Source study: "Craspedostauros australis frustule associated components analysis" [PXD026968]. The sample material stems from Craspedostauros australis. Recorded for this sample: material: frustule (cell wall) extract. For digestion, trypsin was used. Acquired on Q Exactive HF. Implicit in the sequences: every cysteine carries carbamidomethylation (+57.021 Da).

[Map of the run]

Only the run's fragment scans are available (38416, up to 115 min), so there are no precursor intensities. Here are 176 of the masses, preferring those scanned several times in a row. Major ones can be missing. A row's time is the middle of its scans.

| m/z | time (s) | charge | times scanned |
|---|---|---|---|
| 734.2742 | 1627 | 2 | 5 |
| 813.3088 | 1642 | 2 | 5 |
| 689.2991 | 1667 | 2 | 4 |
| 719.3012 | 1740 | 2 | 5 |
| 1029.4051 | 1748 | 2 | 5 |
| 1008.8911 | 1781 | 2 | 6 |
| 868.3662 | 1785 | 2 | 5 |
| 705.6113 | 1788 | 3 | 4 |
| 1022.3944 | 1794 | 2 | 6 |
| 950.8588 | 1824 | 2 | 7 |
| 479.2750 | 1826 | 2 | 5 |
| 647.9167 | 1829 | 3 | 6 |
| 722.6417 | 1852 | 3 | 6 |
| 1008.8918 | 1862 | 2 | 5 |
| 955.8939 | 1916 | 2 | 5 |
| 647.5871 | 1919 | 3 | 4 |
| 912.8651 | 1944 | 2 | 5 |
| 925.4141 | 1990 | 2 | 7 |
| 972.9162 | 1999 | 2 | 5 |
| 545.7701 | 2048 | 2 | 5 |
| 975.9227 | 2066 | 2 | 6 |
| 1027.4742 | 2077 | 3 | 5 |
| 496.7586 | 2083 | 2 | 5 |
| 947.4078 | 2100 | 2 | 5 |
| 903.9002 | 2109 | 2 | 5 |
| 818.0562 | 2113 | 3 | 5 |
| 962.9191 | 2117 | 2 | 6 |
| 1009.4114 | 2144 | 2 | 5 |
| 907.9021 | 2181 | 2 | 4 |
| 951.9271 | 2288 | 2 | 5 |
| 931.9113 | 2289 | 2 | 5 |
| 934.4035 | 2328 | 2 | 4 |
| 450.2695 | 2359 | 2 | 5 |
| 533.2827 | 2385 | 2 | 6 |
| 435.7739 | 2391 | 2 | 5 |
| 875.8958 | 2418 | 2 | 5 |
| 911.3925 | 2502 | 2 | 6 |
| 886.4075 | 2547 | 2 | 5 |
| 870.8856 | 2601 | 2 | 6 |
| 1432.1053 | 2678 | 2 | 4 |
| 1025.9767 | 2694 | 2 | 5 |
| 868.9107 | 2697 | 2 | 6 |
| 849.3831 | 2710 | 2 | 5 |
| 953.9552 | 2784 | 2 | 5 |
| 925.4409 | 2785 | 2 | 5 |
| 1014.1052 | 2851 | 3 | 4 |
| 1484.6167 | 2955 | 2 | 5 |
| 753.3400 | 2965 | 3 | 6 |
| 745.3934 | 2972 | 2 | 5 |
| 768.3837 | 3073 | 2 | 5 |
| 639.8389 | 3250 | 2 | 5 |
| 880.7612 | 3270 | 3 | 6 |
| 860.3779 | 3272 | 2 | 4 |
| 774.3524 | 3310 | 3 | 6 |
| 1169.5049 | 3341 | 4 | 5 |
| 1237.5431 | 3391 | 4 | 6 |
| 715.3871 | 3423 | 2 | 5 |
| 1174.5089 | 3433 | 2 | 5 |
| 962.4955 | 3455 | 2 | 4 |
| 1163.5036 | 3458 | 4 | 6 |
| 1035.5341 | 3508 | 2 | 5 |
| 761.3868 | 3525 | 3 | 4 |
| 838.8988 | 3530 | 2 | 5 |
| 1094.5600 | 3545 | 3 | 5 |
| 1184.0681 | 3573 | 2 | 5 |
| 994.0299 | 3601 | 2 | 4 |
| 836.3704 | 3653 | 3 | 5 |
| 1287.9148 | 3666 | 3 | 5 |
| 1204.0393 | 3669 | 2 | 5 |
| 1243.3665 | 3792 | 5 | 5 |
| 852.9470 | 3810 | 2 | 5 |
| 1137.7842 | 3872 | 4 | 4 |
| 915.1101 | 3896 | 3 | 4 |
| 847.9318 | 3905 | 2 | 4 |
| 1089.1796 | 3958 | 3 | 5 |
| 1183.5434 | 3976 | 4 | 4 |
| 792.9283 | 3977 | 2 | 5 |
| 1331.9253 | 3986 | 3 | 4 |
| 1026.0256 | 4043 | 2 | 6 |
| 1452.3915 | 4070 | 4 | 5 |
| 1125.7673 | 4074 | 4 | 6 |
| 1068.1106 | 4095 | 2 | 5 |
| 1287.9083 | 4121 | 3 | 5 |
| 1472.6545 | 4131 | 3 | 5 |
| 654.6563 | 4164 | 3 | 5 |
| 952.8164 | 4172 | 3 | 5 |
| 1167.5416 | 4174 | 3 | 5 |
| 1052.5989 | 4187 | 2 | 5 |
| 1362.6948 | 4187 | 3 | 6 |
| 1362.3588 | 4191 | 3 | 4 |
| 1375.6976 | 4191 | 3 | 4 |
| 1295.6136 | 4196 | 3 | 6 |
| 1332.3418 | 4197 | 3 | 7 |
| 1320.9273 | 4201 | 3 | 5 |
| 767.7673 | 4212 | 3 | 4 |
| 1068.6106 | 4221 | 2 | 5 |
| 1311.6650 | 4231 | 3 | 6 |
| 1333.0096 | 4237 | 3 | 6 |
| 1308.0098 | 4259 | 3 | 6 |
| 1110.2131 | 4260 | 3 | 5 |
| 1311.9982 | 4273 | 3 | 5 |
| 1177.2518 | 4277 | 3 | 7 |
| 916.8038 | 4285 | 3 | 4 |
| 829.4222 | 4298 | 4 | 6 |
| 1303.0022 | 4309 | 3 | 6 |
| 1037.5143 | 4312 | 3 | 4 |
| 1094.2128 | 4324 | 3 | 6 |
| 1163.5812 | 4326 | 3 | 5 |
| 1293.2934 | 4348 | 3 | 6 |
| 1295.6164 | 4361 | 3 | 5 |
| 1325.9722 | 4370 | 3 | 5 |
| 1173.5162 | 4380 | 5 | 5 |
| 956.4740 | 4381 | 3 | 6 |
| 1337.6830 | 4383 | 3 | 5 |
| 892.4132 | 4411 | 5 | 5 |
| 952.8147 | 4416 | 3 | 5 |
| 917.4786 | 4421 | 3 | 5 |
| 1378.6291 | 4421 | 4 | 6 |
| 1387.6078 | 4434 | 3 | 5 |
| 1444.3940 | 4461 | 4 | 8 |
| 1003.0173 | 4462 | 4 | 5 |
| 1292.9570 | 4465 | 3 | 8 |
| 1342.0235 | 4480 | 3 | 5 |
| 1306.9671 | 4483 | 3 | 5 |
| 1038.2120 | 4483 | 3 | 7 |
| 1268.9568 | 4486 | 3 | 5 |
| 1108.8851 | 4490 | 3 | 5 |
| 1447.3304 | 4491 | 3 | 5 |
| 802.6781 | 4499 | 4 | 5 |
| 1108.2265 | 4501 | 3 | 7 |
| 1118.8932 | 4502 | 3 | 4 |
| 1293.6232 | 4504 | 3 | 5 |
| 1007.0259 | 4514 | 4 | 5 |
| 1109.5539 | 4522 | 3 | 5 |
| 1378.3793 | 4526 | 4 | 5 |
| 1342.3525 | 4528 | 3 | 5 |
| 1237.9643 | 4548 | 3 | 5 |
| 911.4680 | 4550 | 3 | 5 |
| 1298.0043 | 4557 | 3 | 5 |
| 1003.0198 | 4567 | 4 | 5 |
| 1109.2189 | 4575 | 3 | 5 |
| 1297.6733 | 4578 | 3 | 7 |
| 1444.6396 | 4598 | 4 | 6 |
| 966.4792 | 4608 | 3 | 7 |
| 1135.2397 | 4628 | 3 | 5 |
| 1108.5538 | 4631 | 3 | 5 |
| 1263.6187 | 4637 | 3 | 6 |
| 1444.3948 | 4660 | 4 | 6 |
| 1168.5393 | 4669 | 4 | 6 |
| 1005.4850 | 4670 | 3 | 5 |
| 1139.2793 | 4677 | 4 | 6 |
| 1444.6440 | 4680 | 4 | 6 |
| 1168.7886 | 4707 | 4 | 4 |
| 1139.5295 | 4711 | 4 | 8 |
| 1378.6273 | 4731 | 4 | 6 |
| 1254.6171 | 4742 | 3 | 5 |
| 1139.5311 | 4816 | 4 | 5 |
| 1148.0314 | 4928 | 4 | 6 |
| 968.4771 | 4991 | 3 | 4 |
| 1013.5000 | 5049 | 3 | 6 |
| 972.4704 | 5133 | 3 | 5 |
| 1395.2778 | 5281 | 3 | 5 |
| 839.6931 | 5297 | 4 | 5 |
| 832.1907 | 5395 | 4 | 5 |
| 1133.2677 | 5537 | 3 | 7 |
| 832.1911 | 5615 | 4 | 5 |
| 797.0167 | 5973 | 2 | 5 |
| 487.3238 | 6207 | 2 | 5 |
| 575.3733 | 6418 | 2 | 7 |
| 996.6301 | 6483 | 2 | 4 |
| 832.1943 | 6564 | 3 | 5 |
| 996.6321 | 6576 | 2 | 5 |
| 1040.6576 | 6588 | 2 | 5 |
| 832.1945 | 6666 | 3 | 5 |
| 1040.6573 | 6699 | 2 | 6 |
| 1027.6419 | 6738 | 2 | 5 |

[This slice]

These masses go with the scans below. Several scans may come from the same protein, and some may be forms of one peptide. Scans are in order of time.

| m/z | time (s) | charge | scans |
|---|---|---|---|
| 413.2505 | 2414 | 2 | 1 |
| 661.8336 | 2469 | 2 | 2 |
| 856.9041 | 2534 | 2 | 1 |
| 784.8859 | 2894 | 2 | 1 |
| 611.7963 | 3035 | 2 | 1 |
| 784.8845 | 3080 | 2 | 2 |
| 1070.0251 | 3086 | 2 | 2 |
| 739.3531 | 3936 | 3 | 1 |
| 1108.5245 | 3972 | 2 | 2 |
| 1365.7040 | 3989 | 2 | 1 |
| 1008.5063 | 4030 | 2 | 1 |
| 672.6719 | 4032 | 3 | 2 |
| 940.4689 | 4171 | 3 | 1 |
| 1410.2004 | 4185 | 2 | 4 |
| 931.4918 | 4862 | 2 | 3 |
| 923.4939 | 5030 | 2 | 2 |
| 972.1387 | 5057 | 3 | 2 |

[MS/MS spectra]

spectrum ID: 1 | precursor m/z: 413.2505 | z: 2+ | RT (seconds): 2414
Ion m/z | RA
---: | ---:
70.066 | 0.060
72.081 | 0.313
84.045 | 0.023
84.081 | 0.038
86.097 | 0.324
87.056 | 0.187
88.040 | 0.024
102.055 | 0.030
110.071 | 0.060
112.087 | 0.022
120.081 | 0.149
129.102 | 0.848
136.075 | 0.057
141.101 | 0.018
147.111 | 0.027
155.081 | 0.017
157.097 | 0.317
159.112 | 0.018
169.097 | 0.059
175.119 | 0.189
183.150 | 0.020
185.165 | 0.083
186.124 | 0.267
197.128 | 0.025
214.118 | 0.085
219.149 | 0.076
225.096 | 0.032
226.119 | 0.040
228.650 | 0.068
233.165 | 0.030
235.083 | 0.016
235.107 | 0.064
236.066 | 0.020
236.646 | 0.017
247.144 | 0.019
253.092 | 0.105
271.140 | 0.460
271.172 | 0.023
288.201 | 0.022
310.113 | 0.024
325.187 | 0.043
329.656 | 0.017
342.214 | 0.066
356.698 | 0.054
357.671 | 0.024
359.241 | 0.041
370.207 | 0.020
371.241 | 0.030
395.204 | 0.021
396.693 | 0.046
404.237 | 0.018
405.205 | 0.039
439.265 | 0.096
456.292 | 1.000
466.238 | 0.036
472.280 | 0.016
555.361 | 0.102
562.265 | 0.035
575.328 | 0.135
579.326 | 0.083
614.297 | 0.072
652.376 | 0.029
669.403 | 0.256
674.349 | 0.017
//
Peak identities: 175.119 = y(1), 288.201 = y(2), 359.241 = y(3), 456.292 = y(4), 228.650 = y(4)^2, 555.361 = y(5), 669.403 = y(6), 157.097 = b(2), 271.140 = b(3), 370.207 = b(4), 342.214 = y(3)-NH3, 439.265 = y(4)-NH3, 652.376 = y(6)-NH3, 129.102 = a(2), 141.101 = int(PA-CO), 169.097 = int(PA), 186.124 = int(VN-CO), 197.128 = int(VP), 214.118 = int(VN), 70.066 = immonium P, 72.081 = immonium V, 86.097 = immonium L/I, 87.056 = immonium N, 112.087 = immonium R-NH3
Putative IDs:
1. GVNVPALR	99%
Protein: Glutamyl/glutaminyl-tRNA synthetase class Ib catalytic domain-containing protein (CAUS1442_LOCUS7914, A0A7R9ZP33)

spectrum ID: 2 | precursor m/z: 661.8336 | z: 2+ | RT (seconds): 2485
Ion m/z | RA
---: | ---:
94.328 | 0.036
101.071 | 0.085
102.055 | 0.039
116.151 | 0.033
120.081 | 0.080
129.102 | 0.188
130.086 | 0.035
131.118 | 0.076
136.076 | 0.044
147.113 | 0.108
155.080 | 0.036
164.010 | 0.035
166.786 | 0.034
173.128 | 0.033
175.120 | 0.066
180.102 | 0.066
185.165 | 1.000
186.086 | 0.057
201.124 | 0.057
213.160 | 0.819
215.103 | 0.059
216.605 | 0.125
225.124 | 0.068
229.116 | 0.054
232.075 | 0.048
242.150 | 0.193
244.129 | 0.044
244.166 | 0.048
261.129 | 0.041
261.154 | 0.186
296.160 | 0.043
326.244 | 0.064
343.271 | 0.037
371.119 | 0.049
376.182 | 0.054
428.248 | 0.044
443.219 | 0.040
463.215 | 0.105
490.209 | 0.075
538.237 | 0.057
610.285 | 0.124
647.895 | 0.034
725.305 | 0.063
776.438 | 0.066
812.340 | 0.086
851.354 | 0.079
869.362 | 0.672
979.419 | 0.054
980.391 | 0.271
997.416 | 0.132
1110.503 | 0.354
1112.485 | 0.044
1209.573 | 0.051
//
Peak identities: 147.113 = y(1), 261.154 = y(2), 376.182 = y(3), 463.215 = y(4), 610.285 = y(5), 725.305 = y(6), 812.340 = y(7), 869.362 = y(8), 997.416 = y(9), 1110.503 = y(10), 1209.573 = y(11), 213.160 = b(2), 326.244 = b(3), 129.102 = y(1)-H2O, 130.086 = y(1)-NH3, 244.129 = y(2)-NH3, 851.354 = y(8)-H2O, 979.419 = y(9)-H2O, 980.391 = y(9)-NH3, 490.209 = y(9)-H2O^2, 185.165 = a(2), 186.086 = int(QG), 242.150 = int(LQ), 101.071 = immonium Q, 120.081 = immonium F
Putative IDs:
1. IVLQGSDFSDNK	99%
Protein: Clathrin heavy chain (CAUS1442_LOCUS6088, A0A7R9WU44)

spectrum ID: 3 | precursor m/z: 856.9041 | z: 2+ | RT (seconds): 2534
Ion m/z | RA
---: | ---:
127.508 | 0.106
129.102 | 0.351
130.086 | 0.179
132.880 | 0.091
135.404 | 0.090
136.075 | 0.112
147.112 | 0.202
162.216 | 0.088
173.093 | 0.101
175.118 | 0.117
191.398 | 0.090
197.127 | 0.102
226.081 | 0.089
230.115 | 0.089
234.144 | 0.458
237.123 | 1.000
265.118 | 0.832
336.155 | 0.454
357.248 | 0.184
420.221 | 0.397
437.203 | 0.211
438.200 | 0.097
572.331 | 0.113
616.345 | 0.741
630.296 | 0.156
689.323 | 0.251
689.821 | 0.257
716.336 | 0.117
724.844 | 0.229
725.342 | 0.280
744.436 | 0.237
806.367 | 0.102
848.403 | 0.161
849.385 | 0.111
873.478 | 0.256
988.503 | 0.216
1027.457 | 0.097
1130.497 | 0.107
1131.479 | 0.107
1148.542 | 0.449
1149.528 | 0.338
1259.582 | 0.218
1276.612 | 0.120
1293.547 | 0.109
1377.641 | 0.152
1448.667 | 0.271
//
Peak identities: 147.112 = y(1), 234.144 = y(2), 420.221 = y(3), 616.345 = y(5), 744.436 = y(6), 873.478 = y(7), 988.503 = y(8), 1148.542 = y(9), 1276.612 = y(10), 1377.641 = y(11), 689.323 = y(11)^2, 1448.667 = y(12), 724.844 = y(12)^2, 806.367 = y(13)^2, 265.118 = b(2), 336.155 = b(3), 437.203 = b(4), 129.102 = y(1)-H2O, 130.086 = y(1)-NH3, 1259.582 = y(10)-NH3, 630.296 = y(10)-NH3^2, 716.336 = y(12)-NH3^2, 237.123 = a(2), 173.093 = int(AT), 197.127 = int(PV), 230.115 = int(TQ), 136.075 = immonium Y, 689.821 = y(11)^2 M+1, 725.342 = y(12)^2 M+1
Putative IDs:
1. TYATQCDEKPVWSK	99%
Protein: Clathrin heavy chain (CAUS1442_LOCUS6088, A0A7R9WU44)

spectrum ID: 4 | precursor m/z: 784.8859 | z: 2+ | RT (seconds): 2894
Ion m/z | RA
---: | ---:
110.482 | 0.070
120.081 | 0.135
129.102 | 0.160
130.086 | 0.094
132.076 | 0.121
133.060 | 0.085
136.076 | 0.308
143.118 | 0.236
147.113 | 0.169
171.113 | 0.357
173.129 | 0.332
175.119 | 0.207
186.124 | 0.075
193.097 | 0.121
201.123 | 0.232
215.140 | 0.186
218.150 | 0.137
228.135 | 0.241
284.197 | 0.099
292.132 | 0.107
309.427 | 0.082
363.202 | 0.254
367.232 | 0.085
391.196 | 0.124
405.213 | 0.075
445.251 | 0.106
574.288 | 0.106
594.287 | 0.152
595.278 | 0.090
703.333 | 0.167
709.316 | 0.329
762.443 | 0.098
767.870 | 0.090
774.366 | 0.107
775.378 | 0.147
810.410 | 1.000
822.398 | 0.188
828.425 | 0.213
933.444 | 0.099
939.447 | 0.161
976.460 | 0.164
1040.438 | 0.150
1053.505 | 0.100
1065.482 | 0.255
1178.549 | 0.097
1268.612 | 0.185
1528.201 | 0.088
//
Peak identities: 147.113 = y(1), 218.150 = y(2), 594.287 = y(5), 709.316 = y(6), 822.398 = y(7), 1065.482 = y(9), 171.113 = b(2), 228.135 = b(3), 391.196 = b(4), 129.102 = y(1)-H2O, 130.086 = y(1)-NH3, 201.123 = y(2)-NH3, 143.118 = a(2), 363.202 = a(4), 405.213 = int(AGYI), 120.081 = immonium F, 136.076 = immonium Y
Putative IDs:
1. VAGYIDQLDNFDAK	99%
Protein: Clathrin heavy chain (CAUS1442_LOCUS6088, A0A7R9WU44)

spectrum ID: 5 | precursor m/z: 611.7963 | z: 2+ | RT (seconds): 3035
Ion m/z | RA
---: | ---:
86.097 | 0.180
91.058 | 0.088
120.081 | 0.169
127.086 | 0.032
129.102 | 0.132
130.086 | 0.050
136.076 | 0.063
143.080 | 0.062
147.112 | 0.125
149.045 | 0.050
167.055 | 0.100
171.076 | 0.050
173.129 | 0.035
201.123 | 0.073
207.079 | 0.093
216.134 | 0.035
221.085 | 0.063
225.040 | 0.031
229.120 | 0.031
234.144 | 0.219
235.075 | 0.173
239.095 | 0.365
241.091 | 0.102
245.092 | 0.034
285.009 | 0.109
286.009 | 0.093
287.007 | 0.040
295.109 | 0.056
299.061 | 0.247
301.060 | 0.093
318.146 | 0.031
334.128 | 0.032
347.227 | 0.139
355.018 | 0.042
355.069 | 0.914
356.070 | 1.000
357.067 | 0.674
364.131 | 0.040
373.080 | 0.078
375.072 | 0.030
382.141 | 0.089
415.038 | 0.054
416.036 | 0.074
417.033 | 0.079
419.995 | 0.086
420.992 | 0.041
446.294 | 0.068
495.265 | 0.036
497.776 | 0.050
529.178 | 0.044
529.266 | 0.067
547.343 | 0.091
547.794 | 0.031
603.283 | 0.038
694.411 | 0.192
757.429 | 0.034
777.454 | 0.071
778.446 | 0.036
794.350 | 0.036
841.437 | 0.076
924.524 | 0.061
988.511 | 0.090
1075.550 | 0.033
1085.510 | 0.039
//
Peak identities: 147.112 = y(1), 234.144 = y(2), 347.227 = y(3), 446.294 = y(4), 547.343 = y(5), 694.411 = y(6), 841.437 = y(7), 988.511 = y(8), 1075.550 = y(9), 235.075 = b(2), 382.141 = b(3), 529.178 = b(4), 129.102 = y(1)-H2O, 130.086 = y(1)-NH3, 216.134 = y(2)-H2O, 529.266 = y(9)-H2O^2, 171.076 = b(2)-CH4SO, 318.146 = b(3)-CH4SO, 364.131 = b(3)-H2O, 207.079 = a(2), 603.283 = precursor-NH3^2, 86.097 = immonium L/I, 120.081 = immonium F
Putative IDs:
1. M[Oxidation]SFM[Oxidation]FTVLSK	99%
Protein: Glutamyl/glutaminyl-tRNA synthetase class Ib catalytic domain-containing protein (CAUS1442_LOCUS7914, A0A7R9ZP33)

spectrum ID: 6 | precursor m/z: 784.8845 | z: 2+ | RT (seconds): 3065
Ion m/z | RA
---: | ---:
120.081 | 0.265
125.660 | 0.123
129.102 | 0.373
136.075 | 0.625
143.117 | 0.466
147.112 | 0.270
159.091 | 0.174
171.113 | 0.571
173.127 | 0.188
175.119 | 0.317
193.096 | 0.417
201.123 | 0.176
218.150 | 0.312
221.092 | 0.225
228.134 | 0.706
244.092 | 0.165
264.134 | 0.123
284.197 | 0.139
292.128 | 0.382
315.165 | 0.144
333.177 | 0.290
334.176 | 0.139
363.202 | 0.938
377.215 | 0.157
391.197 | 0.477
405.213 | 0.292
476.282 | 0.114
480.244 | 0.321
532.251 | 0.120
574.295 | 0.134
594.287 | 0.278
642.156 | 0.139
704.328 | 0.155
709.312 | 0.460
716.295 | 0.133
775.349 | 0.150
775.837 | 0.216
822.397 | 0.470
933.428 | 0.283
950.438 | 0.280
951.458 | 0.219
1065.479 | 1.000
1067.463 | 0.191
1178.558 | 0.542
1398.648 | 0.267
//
Same precursor as scan 4, but 3 min later. Shared peaks include scan 4's b(3), b(4), y(1), y(2), y(5), y(6), y(7) and y(9).
Peak identities: 147.112 = y(1), 218.150 = y(2), 333.177 = y(3), 480.244 = y(4), 594.287 = y(5), 709.312 = y(6), 822.397 = y(7), 1065.479 = y(9), 1178.558 = y(10), 1398.648 = y(12), 171.113 = b(2), 228.134 = b(3), 391.197 = b(4), 129.102 = y(1)-H2O, 201.123 = y(2)-NH3, 315.165 = y(3)-H2O, 933.428 = y(8)-NH3, 143.117 = a(2), 363.202 = a(4), 193.096 = int(GY-CO), 221.092 = int(GY), 244.092 = int(DQ), 292.128 = int(AGY), 334.176 = int(GYI), 405.213 = int(AGYI), 120.081 = immonium F, 136.075 = immonium Y
Putative IDs:
1. VAGYIDQLDNFDAK	99%
Protein: Clathrin heavy chain (CAUS1442_LOCUS6088, A0A7R9WU44)

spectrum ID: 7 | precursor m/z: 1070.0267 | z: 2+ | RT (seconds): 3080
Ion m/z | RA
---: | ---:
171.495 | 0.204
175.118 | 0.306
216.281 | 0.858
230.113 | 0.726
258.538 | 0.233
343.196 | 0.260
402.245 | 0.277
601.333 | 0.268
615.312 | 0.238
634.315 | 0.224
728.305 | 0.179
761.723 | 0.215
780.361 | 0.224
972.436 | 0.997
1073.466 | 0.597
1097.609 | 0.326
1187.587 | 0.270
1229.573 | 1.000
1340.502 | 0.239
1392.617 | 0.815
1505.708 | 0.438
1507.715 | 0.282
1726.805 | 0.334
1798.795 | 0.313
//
Peak identities: 175.118 = y(1), 402.245 = y(3), 972.436 = y(8), 1073.466 = y(9), 1229.573 = y(11), 1392.617 = y(12), 1505.708 = y(13), 230.113 = b(2), 343.196 = b(3), 634.315 = b(6)
Putative IDs:
1. TQIAGYLYGVTPEDNDQVR	99%
Protein: JAB1/MPN/MOV34 metalloenzyme domain-containing protein (CAUS1442_LOCUS9302, A0A7R9WW95)

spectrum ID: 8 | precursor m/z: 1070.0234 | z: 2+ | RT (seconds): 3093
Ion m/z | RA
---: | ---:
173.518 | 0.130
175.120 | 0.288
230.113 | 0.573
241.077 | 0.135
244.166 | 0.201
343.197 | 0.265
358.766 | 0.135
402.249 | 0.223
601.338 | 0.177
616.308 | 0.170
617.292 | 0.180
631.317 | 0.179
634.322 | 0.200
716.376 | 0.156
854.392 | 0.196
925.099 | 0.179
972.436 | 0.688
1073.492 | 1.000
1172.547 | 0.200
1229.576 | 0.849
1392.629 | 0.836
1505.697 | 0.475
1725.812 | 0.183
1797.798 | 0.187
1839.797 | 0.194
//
Same precursor as scan 7 and at about the same time. Recurring here: that scan's b(3), b(6), y(1), y(3), y(8), y(11), y(12) and y(13).
Peak identities: 175.120 = y(1), 402.249 = y(3), 631.317 = y(5), 972.436 = y(8), 1073.492 = y(9), 1172.547 = y(10), 1229.576 = y(11), 1392.629 = y(12), 1505.697 = y(13), 1725.812 = y(15), 230.113 = b(2), 343.197 = b(3), 634.322 = b(6), 854.392 = y(15)-H2O^2, 616.308 = b(6)-H2O, 617.292 = b(6)-NH3
Putative IDs:
1. TQIAGYLYGVTPEDNDQVR	99%
Protein: JAB1/MPN/MOV34 metalloenzyme domain-containing protein (CAUS1442_LOCUS9302, A0A7R9WW95)

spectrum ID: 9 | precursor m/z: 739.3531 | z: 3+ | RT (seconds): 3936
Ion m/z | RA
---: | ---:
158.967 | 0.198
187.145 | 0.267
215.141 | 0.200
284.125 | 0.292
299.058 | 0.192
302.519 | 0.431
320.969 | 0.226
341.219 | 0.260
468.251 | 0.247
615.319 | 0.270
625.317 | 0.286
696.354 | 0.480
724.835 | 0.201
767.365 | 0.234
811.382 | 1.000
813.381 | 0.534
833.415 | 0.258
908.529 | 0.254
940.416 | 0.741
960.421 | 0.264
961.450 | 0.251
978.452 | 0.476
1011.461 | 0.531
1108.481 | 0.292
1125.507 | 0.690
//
Peak identities: 625.317 = y(5), 696.354 = y(6), 811.382 = y(7), 940.416 = y(8), 1011.461 = y(9), 1125.507 = y(10), 615.319 = b(6), 978.452 = b(9), 1108.481 = y(10)-NH3, 813.381 = b(8)-H2O, 284.125 = int(PAD)
Putative IDs:
1. FPADAIESFINAEDASEYVK	90%
Protein: Clathrin heavy chain (CAUS1442_LOCUS6088, A0A7R9WU44)

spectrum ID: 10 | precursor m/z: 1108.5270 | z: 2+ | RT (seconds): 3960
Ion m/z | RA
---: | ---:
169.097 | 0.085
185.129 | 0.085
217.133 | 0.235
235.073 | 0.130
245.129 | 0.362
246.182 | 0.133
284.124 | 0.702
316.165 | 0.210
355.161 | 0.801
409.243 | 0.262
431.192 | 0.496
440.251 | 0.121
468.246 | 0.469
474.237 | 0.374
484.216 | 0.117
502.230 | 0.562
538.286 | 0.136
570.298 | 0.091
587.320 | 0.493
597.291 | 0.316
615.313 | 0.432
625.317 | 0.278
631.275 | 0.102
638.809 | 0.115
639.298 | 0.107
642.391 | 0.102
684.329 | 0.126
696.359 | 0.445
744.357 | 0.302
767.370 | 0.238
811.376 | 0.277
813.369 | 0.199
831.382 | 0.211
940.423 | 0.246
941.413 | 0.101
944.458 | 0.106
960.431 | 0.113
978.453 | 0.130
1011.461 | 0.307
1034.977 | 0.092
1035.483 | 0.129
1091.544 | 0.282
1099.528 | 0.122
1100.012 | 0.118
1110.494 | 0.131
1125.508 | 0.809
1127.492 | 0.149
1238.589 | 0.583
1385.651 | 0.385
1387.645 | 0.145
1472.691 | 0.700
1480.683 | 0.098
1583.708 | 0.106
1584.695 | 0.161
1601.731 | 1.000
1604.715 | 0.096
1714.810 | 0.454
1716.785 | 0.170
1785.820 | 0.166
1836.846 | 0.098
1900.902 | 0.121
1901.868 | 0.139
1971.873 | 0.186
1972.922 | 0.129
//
The same neutral mass as scan 9, at another charge and at about the same time. Recurring here: that scan's b(6), b(9), y(5), y(6), y(7), y(8), y(9) and y(10).
Peak identities: 246.182 = y(2), 409.243 = y(3), 538.286 = y(4), 625.317 = y(5), 696.359 = y(6), 811.376 = y(7), 940.423 = y(8), 1011.461 = y(9), 1125.508 = y(10), 1238.589 = y(11), 1385.651 = y(12), 1472.691 = y(13), 1601.731 = y(14), 1714.810 = y(15), 1900.902 = y(17), 1034.977 = y(19)^2, 245.129 = b(2), 316.165 = b(3), 431.192 = b(4), 502.230 = b(5), 615.313 = b(6), 744.357 = b(7), 831.382 = b(8), 978.453 = b(9), 1091.544 = b(10), 684.329 = y(12)-H2O^2, 1583.708 = y(14)-H2O, 1584.695 = y(14)-NH3, 484.216 = b(5)-H2O, 813.369 = b(8)-H2O, 960.431 = b(9)-H2O, 1387.645 = b(13)-H2O, 217.133 = a(2), 474.237 = a(5), 587.320 = a(6), 1099.528 = precursor-H2O^2, 1100.012 = precursor-NH3^2, 169.097 = int(PA), 185.129 = int(AI), 284.124 = int(PAD), 355.161 = int(PADA), 468.246 = int(PADAI), 597.291 = int(PADAIE), 1035.483 = y(19)^2 M+1
Putative IDs:
1. FPADAIESFINAEDASEYVK	99%
Protein: Clathrin heavy chain (CAUS1442_LOCUS6088, A0A7R9WU44)

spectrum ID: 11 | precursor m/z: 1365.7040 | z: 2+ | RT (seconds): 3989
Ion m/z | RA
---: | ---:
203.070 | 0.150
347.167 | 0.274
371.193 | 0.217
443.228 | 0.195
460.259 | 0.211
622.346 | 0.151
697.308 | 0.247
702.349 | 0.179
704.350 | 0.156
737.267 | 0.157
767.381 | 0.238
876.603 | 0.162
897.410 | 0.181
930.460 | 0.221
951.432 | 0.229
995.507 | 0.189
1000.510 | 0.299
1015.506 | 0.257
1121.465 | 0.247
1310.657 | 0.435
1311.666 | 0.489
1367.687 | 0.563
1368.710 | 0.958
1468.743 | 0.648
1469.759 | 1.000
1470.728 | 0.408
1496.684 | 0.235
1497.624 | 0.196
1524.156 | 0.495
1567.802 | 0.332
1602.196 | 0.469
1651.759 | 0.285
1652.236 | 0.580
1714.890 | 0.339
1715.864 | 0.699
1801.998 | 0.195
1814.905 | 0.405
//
Peak identities: 347.167 = y(3), 460.259 = y(4), 702.349 = y(6), 1000.510 = y(9), 1310.657 = y(12), 1367.687 = y(13), 1468.743 = y(14), 1567.802 = y(15), 1714.890 = y(16), 443.228 = b(4), 897.410 = b(8)-H2O, 1311.666 = y(12) M+1
Putative IDs:
1. TNNLTELEVFVTGPNVANIQNIGDR as its M+2 isotope	85%
2. none of these	15%
Protein: Clathrin heavy chain (CAUS1442_LOCUS6088, A0A7R9WU44)

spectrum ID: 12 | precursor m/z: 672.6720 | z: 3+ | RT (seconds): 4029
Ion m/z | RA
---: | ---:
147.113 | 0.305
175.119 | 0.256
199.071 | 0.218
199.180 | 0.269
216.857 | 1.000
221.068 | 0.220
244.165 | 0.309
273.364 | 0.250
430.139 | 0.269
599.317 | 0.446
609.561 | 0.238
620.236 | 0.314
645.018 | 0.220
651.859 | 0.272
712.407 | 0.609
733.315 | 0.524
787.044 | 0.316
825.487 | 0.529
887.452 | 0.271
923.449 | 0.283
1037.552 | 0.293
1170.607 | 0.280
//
Peak identities: 147.113 = y(1), 599.317 = y(5), 712.407 = y(6), 825.487 = y(7), 1170.607 = y(10), 620.236 = b(5), 733.315 = b(6)
Putative IDs:
1. TM[Oxidation]QENLIDTELIYAFAK	90%
Protein: Clathrin heavy chain (CAUS1442_LOCUS6088, A0A7R9WU44)

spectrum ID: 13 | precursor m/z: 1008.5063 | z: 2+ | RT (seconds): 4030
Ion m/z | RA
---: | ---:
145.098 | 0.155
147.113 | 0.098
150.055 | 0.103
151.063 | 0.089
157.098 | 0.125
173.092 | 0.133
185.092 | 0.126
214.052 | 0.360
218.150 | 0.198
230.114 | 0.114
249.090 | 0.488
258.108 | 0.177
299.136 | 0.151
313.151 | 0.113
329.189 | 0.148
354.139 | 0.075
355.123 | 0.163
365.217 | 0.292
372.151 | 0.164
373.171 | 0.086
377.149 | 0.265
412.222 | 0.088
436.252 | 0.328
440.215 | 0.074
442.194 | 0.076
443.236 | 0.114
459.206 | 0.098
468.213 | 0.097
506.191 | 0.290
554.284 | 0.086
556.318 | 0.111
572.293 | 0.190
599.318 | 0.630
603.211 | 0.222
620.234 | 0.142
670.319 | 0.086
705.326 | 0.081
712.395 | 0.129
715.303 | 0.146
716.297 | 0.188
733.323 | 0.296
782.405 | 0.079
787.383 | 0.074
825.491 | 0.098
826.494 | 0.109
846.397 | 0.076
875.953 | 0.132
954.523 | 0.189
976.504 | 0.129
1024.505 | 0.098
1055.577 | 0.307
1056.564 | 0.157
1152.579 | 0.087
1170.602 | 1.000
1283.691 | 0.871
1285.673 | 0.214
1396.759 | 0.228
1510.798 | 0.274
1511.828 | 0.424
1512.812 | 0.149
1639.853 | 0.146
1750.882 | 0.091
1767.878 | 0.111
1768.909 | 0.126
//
Same neutral mass as scan 12, in a different charge state and at about the same time. The peaks in common include scan 12's b(5), b(6), y(1), y(5), y(6), y(7) and y(10).
Peak identities: 147.113 = y(1), 218.150 = y(2), 365.217 = y(3), 436.252 = y(4), 599.318 = y(5), 712.395 = y(6), 825.491 = y(7), 954.523 = y(8), 1055.577 = y(9), 1170.602 = y(10), 1283.691 = y(11), 1396.759 = y(12), 1510.798 = y(13), 1639.853 = y(14), 249.090 = b(2), 377.149 = b(3), 506.191 = b(4), 620.234 = b(5), 733.323 = b(6), 846.397 = b(7), 1152.579 = y(10)-H2O, 1750.882 = y(15)-NH3, 875.953 = y(15)-NH3^2, 185.092 = b(2)-CH4SO, 313.151 = b(3)-CH4SO, 442.194 = b(4)-CH4SO, 603.211 = b(5)-NH3, 715.303 = b(6)-H2O, 716.297 = b(6)-NH3, 782.405 = b(7)-CH4SO, 705.326 = a(6), 976.504 = precursor-CH4SO^2, 230.114 = int(QE-CO), 258.108 = int(QE), 354.139 = int(QEN-H2O), 372.151 = int(QEN), 459.206 = int(IDTE)
Putative IDs:
1. TM[Oxidation]QENLIDTELIYAFAK	99%
Protein: Clathrin heavy chain (CAUS1442_LOCUS6088, A0A7R9WU44)

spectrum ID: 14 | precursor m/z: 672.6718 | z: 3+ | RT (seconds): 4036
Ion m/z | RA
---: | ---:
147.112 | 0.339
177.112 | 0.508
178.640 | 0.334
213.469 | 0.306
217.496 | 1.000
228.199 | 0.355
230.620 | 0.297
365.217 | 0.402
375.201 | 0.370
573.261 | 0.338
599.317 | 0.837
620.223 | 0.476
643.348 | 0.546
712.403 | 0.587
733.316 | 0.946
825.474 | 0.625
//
Same precursor as scan 12 and at about the same time. The peaks in common include scan 12's b(6), y(1), y(5) and y(6).
Peak identities: 147.112 = y(1), 365.217 = y(3), 599.317 = y(5), 712.403 = y(6), 733.316 = b(6)
Putative IDs:
1. TM[Oxidation]QENLIDTELIYAFAK	90%
Protein: Clathrin heavy chain (CAUS1442_LOCUS6088, A0A7R9WU44)

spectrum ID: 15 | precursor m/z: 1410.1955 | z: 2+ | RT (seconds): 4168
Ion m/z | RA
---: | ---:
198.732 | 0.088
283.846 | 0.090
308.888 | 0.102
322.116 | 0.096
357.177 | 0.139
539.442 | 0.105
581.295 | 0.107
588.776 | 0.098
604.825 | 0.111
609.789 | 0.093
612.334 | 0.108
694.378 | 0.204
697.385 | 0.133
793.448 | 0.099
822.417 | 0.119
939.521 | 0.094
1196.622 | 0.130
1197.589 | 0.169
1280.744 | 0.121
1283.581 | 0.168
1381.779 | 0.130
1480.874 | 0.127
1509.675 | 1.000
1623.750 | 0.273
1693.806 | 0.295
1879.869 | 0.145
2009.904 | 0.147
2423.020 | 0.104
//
Peak identities: 822.417 = y(7), 1283.581 = y(12), 1509.675 = y(14), 1693.806 = y(16), 1879.869 = y(17), 939.521 = b(8), 1196.622 = b(10), 581.295 = b(5)-NH3, 694.378 = b(6)-NH3, 793.448 = b(7)-NH3, 357.177 = int(IDQ)
Putative IDs:
1. QLIDQIVEWALPESTSADEVSCTVK as its M+1 isotope	90%
Protein: Clathrin heavy chain (CAUS1442_LOCUS6088, A0A7R9WU44)

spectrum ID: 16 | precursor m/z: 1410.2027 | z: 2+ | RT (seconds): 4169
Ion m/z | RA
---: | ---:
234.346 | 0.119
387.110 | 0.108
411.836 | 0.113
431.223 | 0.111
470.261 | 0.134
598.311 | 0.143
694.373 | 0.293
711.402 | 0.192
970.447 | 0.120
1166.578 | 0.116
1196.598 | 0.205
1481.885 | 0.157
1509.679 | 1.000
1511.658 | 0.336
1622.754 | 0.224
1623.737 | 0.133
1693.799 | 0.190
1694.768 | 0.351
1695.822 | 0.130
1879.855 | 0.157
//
Peak identities: 1509.679 = y(14), 1622.754 = y(15), 1693.799 = y(16), 1879.855 = y(17), 470.261 = b(4), 598.311 = b(5), 711.402 = b(6), 694.373 = b(6)-NH3
Putative IDs:
1. QLIDQIVEWALPESTSADEVSCTVK as its M+1 isotope	90%
Protein: Clathrin heavy chain (CAUS1442_LOCUS6088, A0A7R9WU44)

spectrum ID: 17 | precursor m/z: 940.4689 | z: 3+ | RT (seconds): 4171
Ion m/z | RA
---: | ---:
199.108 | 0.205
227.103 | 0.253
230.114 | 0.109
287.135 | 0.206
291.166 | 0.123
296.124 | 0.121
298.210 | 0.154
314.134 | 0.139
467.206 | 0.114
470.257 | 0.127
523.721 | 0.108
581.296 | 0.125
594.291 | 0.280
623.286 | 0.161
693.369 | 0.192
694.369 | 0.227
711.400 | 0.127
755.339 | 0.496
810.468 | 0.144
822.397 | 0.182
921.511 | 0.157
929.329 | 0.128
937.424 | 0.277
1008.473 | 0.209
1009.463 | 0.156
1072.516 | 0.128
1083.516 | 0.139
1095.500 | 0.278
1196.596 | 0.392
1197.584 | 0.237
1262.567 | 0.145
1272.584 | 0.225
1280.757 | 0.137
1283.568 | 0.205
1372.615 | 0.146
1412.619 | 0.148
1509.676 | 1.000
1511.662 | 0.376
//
Peak identities: 594.291 = y(5), 693.369 = y(6), 822.397 = y(7), 937.424 = y(8), 1008.473 = y(9), 1095.500 = y(10), 1283.568 = y(12), 1412.619 = y(13), 1509.676 = y(14), 755.339 = y(14)^2, 470.257 = b(4), 711.400 = b(6), 810.468 = b(7), 581.296 = b(5)-NH3, 694.369 = b(6)-NH3, 921.511 = b(8)-H2O, 199.108 = int(PE-CO), 227.103 = int(PE), 296.124 = int(PES-H2O), 314.134 = int(PES)
Putative IDs:
1. QLIDQIVEWALPESTSADEVSCTVK as its M+1 isotope	99%
Protein: Clathrin heavy chain (CAUS1442_LOCUS6088, A0A7R9WU44)

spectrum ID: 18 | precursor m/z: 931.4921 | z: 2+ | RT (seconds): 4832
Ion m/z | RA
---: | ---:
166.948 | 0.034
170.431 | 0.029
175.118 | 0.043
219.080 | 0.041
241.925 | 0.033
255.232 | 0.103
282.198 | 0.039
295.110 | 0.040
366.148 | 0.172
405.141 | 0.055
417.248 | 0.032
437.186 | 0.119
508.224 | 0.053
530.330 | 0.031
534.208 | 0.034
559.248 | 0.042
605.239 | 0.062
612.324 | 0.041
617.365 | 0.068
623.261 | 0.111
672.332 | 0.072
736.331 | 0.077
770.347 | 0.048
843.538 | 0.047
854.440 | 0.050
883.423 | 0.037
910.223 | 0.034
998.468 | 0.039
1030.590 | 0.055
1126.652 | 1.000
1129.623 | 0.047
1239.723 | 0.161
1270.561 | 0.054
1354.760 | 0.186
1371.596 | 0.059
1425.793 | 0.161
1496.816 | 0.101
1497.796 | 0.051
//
Peak identities: 175.118 = y(1), 417.248 = y(3), 530.330 = y(4), 617.365 = y(5), 843.538 = y(7), 1126.652 = y(10), 1239.723 = y(11), 1354.760 = y(12), 1425.793 = y(13), 1496.816 = y(14), 366.148 = b(3), 437.186 = b(4), 508.224 = b(5), 623.261 = b(6), 736.331 = b(7), 559.248 = b(6)-CH4SO, 605.239 = b(6)-H2O, 672.332 = b(7)-CH4SO, 219.080 = int(M[Oxidation]A), 295.110 = int(FM[Oxidation]), 405.141 = int(M[Oxidation]AAD)
Putative IDs:
1. AFM[Oxidation]AADLPGELISLLER	99%
Protein: Clathrin heavy chain (CAUS1442_LOCUS6088, A0A7R9WU44)

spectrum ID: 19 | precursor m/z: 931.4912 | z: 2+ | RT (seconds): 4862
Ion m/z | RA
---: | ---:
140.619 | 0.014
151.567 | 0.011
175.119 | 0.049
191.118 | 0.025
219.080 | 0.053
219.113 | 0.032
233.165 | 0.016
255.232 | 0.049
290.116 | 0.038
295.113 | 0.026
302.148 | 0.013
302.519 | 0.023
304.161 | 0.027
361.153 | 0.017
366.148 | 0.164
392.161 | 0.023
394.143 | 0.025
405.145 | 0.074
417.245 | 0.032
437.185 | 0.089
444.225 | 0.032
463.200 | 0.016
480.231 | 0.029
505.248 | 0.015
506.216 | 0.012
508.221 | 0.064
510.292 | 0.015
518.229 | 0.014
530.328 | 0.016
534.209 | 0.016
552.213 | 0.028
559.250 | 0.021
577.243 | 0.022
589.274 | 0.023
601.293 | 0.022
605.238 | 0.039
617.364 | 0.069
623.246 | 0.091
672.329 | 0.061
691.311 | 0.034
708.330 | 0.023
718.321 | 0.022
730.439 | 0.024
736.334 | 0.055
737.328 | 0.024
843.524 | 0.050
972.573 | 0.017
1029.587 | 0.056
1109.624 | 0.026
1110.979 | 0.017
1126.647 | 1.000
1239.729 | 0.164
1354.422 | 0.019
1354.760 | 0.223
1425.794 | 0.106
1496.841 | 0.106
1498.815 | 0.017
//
Same precursor as scan 18. The peaks in common include that scan's y(4), y(5), y(7), y(10), y(11), y(12), y(13) and y(14).
Peak identities: 175.119 = y(1), 304.161 = y(2), 417.245 = y(3), 530.328 = y(4), 617.364 = y(5), 730.439 = y(6), 843.524 = y(7), 972.573 = y(8), 1029.587 = y(9), 1126.647 = y(10), 1239.729 = y(11), 1354.760 = y(12), 1425.794 = y(13), 1496.841 = y(14), 219.113 = b(2), 366.148 = b(3), 437.185 = b(4), 508.221 = b(5), 623.246 = b(6), 736.334 = b(7), 1109.624 = y(10)-NH3, 302.148 = b(3)-CH4SO, 444.225 = b(5)-CH4SO, 559.250 = b(6)-CH4SO, 605.238 = b(6)-H2O, 718.321 = b(7)-H2O, 191.118 = a(2), 480.231 = a(5), 219.080 = int(M[Oxidation]A), 290.116 = int(M[Oxidation]AA), 295.113 = int(FM[Oxidation]), 405.145 = int(M[Oxidation]AAD), 510.292 = int(PGELI)
Putative IDs:
1. AFM[Oxidation]AADLPGELISLLER	99%
Protein: Clathrin heavy chain (CAUS1442_LOCUS6088, A0A7R9WU44)

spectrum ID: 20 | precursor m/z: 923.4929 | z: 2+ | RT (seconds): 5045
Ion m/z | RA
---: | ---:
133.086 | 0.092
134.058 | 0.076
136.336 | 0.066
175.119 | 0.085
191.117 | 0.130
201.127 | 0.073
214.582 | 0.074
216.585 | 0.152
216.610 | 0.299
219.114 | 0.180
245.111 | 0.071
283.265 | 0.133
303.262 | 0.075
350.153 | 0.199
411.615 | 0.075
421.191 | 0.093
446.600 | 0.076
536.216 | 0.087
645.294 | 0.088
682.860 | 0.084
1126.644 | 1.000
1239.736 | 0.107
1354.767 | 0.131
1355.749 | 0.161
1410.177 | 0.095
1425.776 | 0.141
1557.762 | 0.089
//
Relative to scan 19, this peptide measures about 16.00 Da lighter. The peaks in common include that scan's b(2), y(1), y(10), y(11), y(12) and y(13). Shifted by that mass: scan 19's b(3) to 350.153, b(4) to 421.191.
Peak identities: 175.119 = y(1), 1126.644 = y(10), 1239.736 = y(11), 1354.767 = y(12), 1425.776 = y(13), 219.114 = b(2), 350.153 = b(3), 421.191 = b(4), 191.117 = a(2)
Putative IDs:
1. AFMAADLPGELISLLER	90%
Protein: Clathrin heavy chain (CAUS1442_LOCUS6088, A0A7R9WU44)

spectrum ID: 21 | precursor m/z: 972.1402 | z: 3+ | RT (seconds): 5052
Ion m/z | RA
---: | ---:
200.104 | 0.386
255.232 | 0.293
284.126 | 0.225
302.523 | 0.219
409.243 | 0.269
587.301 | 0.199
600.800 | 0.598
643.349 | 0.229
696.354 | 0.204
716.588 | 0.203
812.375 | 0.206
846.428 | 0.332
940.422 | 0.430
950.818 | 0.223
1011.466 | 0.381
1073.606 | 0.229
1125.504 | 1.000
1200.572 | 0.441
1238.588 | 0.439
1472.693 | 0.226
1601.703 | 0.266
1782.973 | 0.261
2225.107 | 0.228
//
Relative to scan 10, the neutral mass is about 698.36 Da heavier. The peaks in common include scan 10's y(3), y(6), y(8), y(9), y(10), y(11), y(13) and y(14). Shifted by that mass: that scan's b(5) to 1200.572 (b(11) here).
Peak identities: 409.243 = y(3), 696.354 = y(6), 940.422 = y(8), 1011.466 = y(9), 1125.504 = y(10), 1238.588 = y(11), 1472.693 = y(13), 1601.703 = y(14), 200.104 = b(2), 846.428 = b(7), 1200.572 = b(11), 600.800 = b(11)^2
Putative IDs:
1. AQLEEKFPADAIESFINAEDASEYVK	90%
Protein: Clathrin heavy chain (CAUS1442_LOCUS6088, A0A7R9WU44)

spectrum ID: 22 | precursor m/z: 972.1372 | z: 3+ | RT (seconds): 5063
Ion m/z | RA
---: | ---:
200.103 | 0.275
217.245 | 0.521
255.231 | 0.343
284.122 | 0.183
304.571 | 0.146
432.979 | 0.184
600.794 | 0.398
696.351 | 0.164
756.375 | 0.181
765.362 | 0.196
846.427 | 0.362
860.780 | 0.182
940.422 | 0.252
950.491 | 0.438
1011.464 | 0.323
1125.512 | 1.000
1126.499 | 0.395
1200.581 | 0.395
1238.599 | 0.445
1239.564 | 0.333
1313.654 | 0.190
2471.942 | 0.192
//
The same precursor as scan 21 and at about the same time. Recurring here: scan 21's b(7), b(11), b(11)^2, y(6), y(8), y(9), y(10) and y(11).
Peak identities: 696.351 = y(6), 940.422 = y(8), 1011.464 = y(9), 1125.512 = y(10), 1238.599 = y(11), 200.103 = b(2), 846.427 = b(7), 1200.581 = b(11), 600.794 = b(11)^2, 1313.654 = b(12), 765.362 = b(14)^2, 756.375 = b(14)-H2O^2, 284.122 = int(PAD)
Putative IDs:
1. AQLEEKFPADAIESFINAEDASEYVK	90%
Protein: Clathrin heavy chain (CAUS1442_LOCUS6088, A0A7R9WU44)

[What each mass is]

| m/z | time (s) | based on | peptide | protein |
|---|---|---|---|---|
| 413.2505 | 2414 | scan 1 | GVNVPALR | Glutamyl/glutaminyl-tRNA synthetase class Ib catalytic domain-containing protein (A0A7R9ZP33) |
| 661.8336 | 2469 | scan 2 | IVLQGSDFSDNK | Clathrin heavy chain (A0A7R9WU44) |
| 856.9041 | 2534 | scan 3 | TYATQCDEKPVWSK | Clathrin heavy chain (A0A7R9WU44) |
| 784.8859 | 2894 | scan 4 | VAGYIDQLDNFDAK | Clathrin heavy chain (A0A7R9WU44) |
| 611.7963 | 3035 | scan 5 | M[Oxidation]SFM[Oxidation]FTVLSK | Glutamyl/glutaminyl-tRNA synthetase class Ib catalytic domain-containing protein (A0A7R9ZP33) |
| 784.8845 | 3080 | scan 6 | VAGYIDQLDNFDAK | Clathrin heavy chain (A0A7R9WU44) |
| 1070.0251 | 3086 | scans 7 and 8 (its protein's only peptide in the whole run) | TQIAGYLYGVTPEDNDQVR | JAB1/MPN/MOV34 metalloenzyme domain-containing protein (A0A7R9WW95) (rests on one peptide) |
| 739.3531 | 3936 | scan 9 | FPADAIESFINAEDASEYVK | Clathrin heavy chain (A0A7R9WU44) |
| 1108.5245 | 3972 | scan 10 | FPADAIESFINAEDASEYVK | Clathrin heavy chain (A0A7R9WU44) |
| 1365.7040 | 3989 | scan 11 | TNNLTELEVFVTGPNVANIQNIGDR as its M+2 isotope | Clathrin heavy chain (A0A7R9WU44) |
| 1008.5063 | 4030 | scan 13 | TM[Oxidation]QENLIDTELIYAFAK | Clathrin heavy chain (A0A7R9WU44) |
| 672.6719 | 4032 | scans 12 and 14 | TM[Oxidation]QENLIDTELIYAFAK | Clathrin heavy chain (A0A7R9WU44) |
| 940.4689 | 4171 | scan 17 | QLIDQIVEWALPESTSADEVSCTVK as its M+1 isotope | Clathrin heavy chain (A0A7R9WU44) |
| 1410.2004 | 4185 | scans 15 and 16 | QLIDQIVEWALPESTSADEVSCTVK as its M+1 isotope | Clathrin heavy chain (A0A7R9WU44) |
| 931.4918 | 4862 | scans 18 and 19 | AFM[Oxidation]AADLPGELISLLER | Clathrin heavy chain (A0A7R9WU44) |
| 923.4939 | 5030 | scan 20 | AFMAADLPGELISLLER | Clathrin heavy chain (A0A7R9WU44) |
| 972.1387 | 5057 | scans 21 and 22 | AQLEEKFPADAIESFINAEDASEYVK | Clathrin heavy chain (A0A7R9WU44) |

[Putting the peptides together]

- Scans 1 and 5: 2 peptides of Glutamyl/glutaminyl-tRNA synthetase class Ib catalytic domain-containing protein (CAUS1442_LOCUS7914, A0A7R9ZP33). These scans cover residues 6-15 and 45-52 of its 163 residues.
- Scans 2, 3, 4, 6, 9, 10, 11, 12, 13, 14, 15, 16, 17, 18, 19, 20, 21 and 22: 9 peptides of Clathrin heavy chain (CAUS1442_LOCUS6088, A0A7R9WU44). These scans cover residues 71-124, 142-155, 214-227, 231-256 and 280-321 of its 329 residues.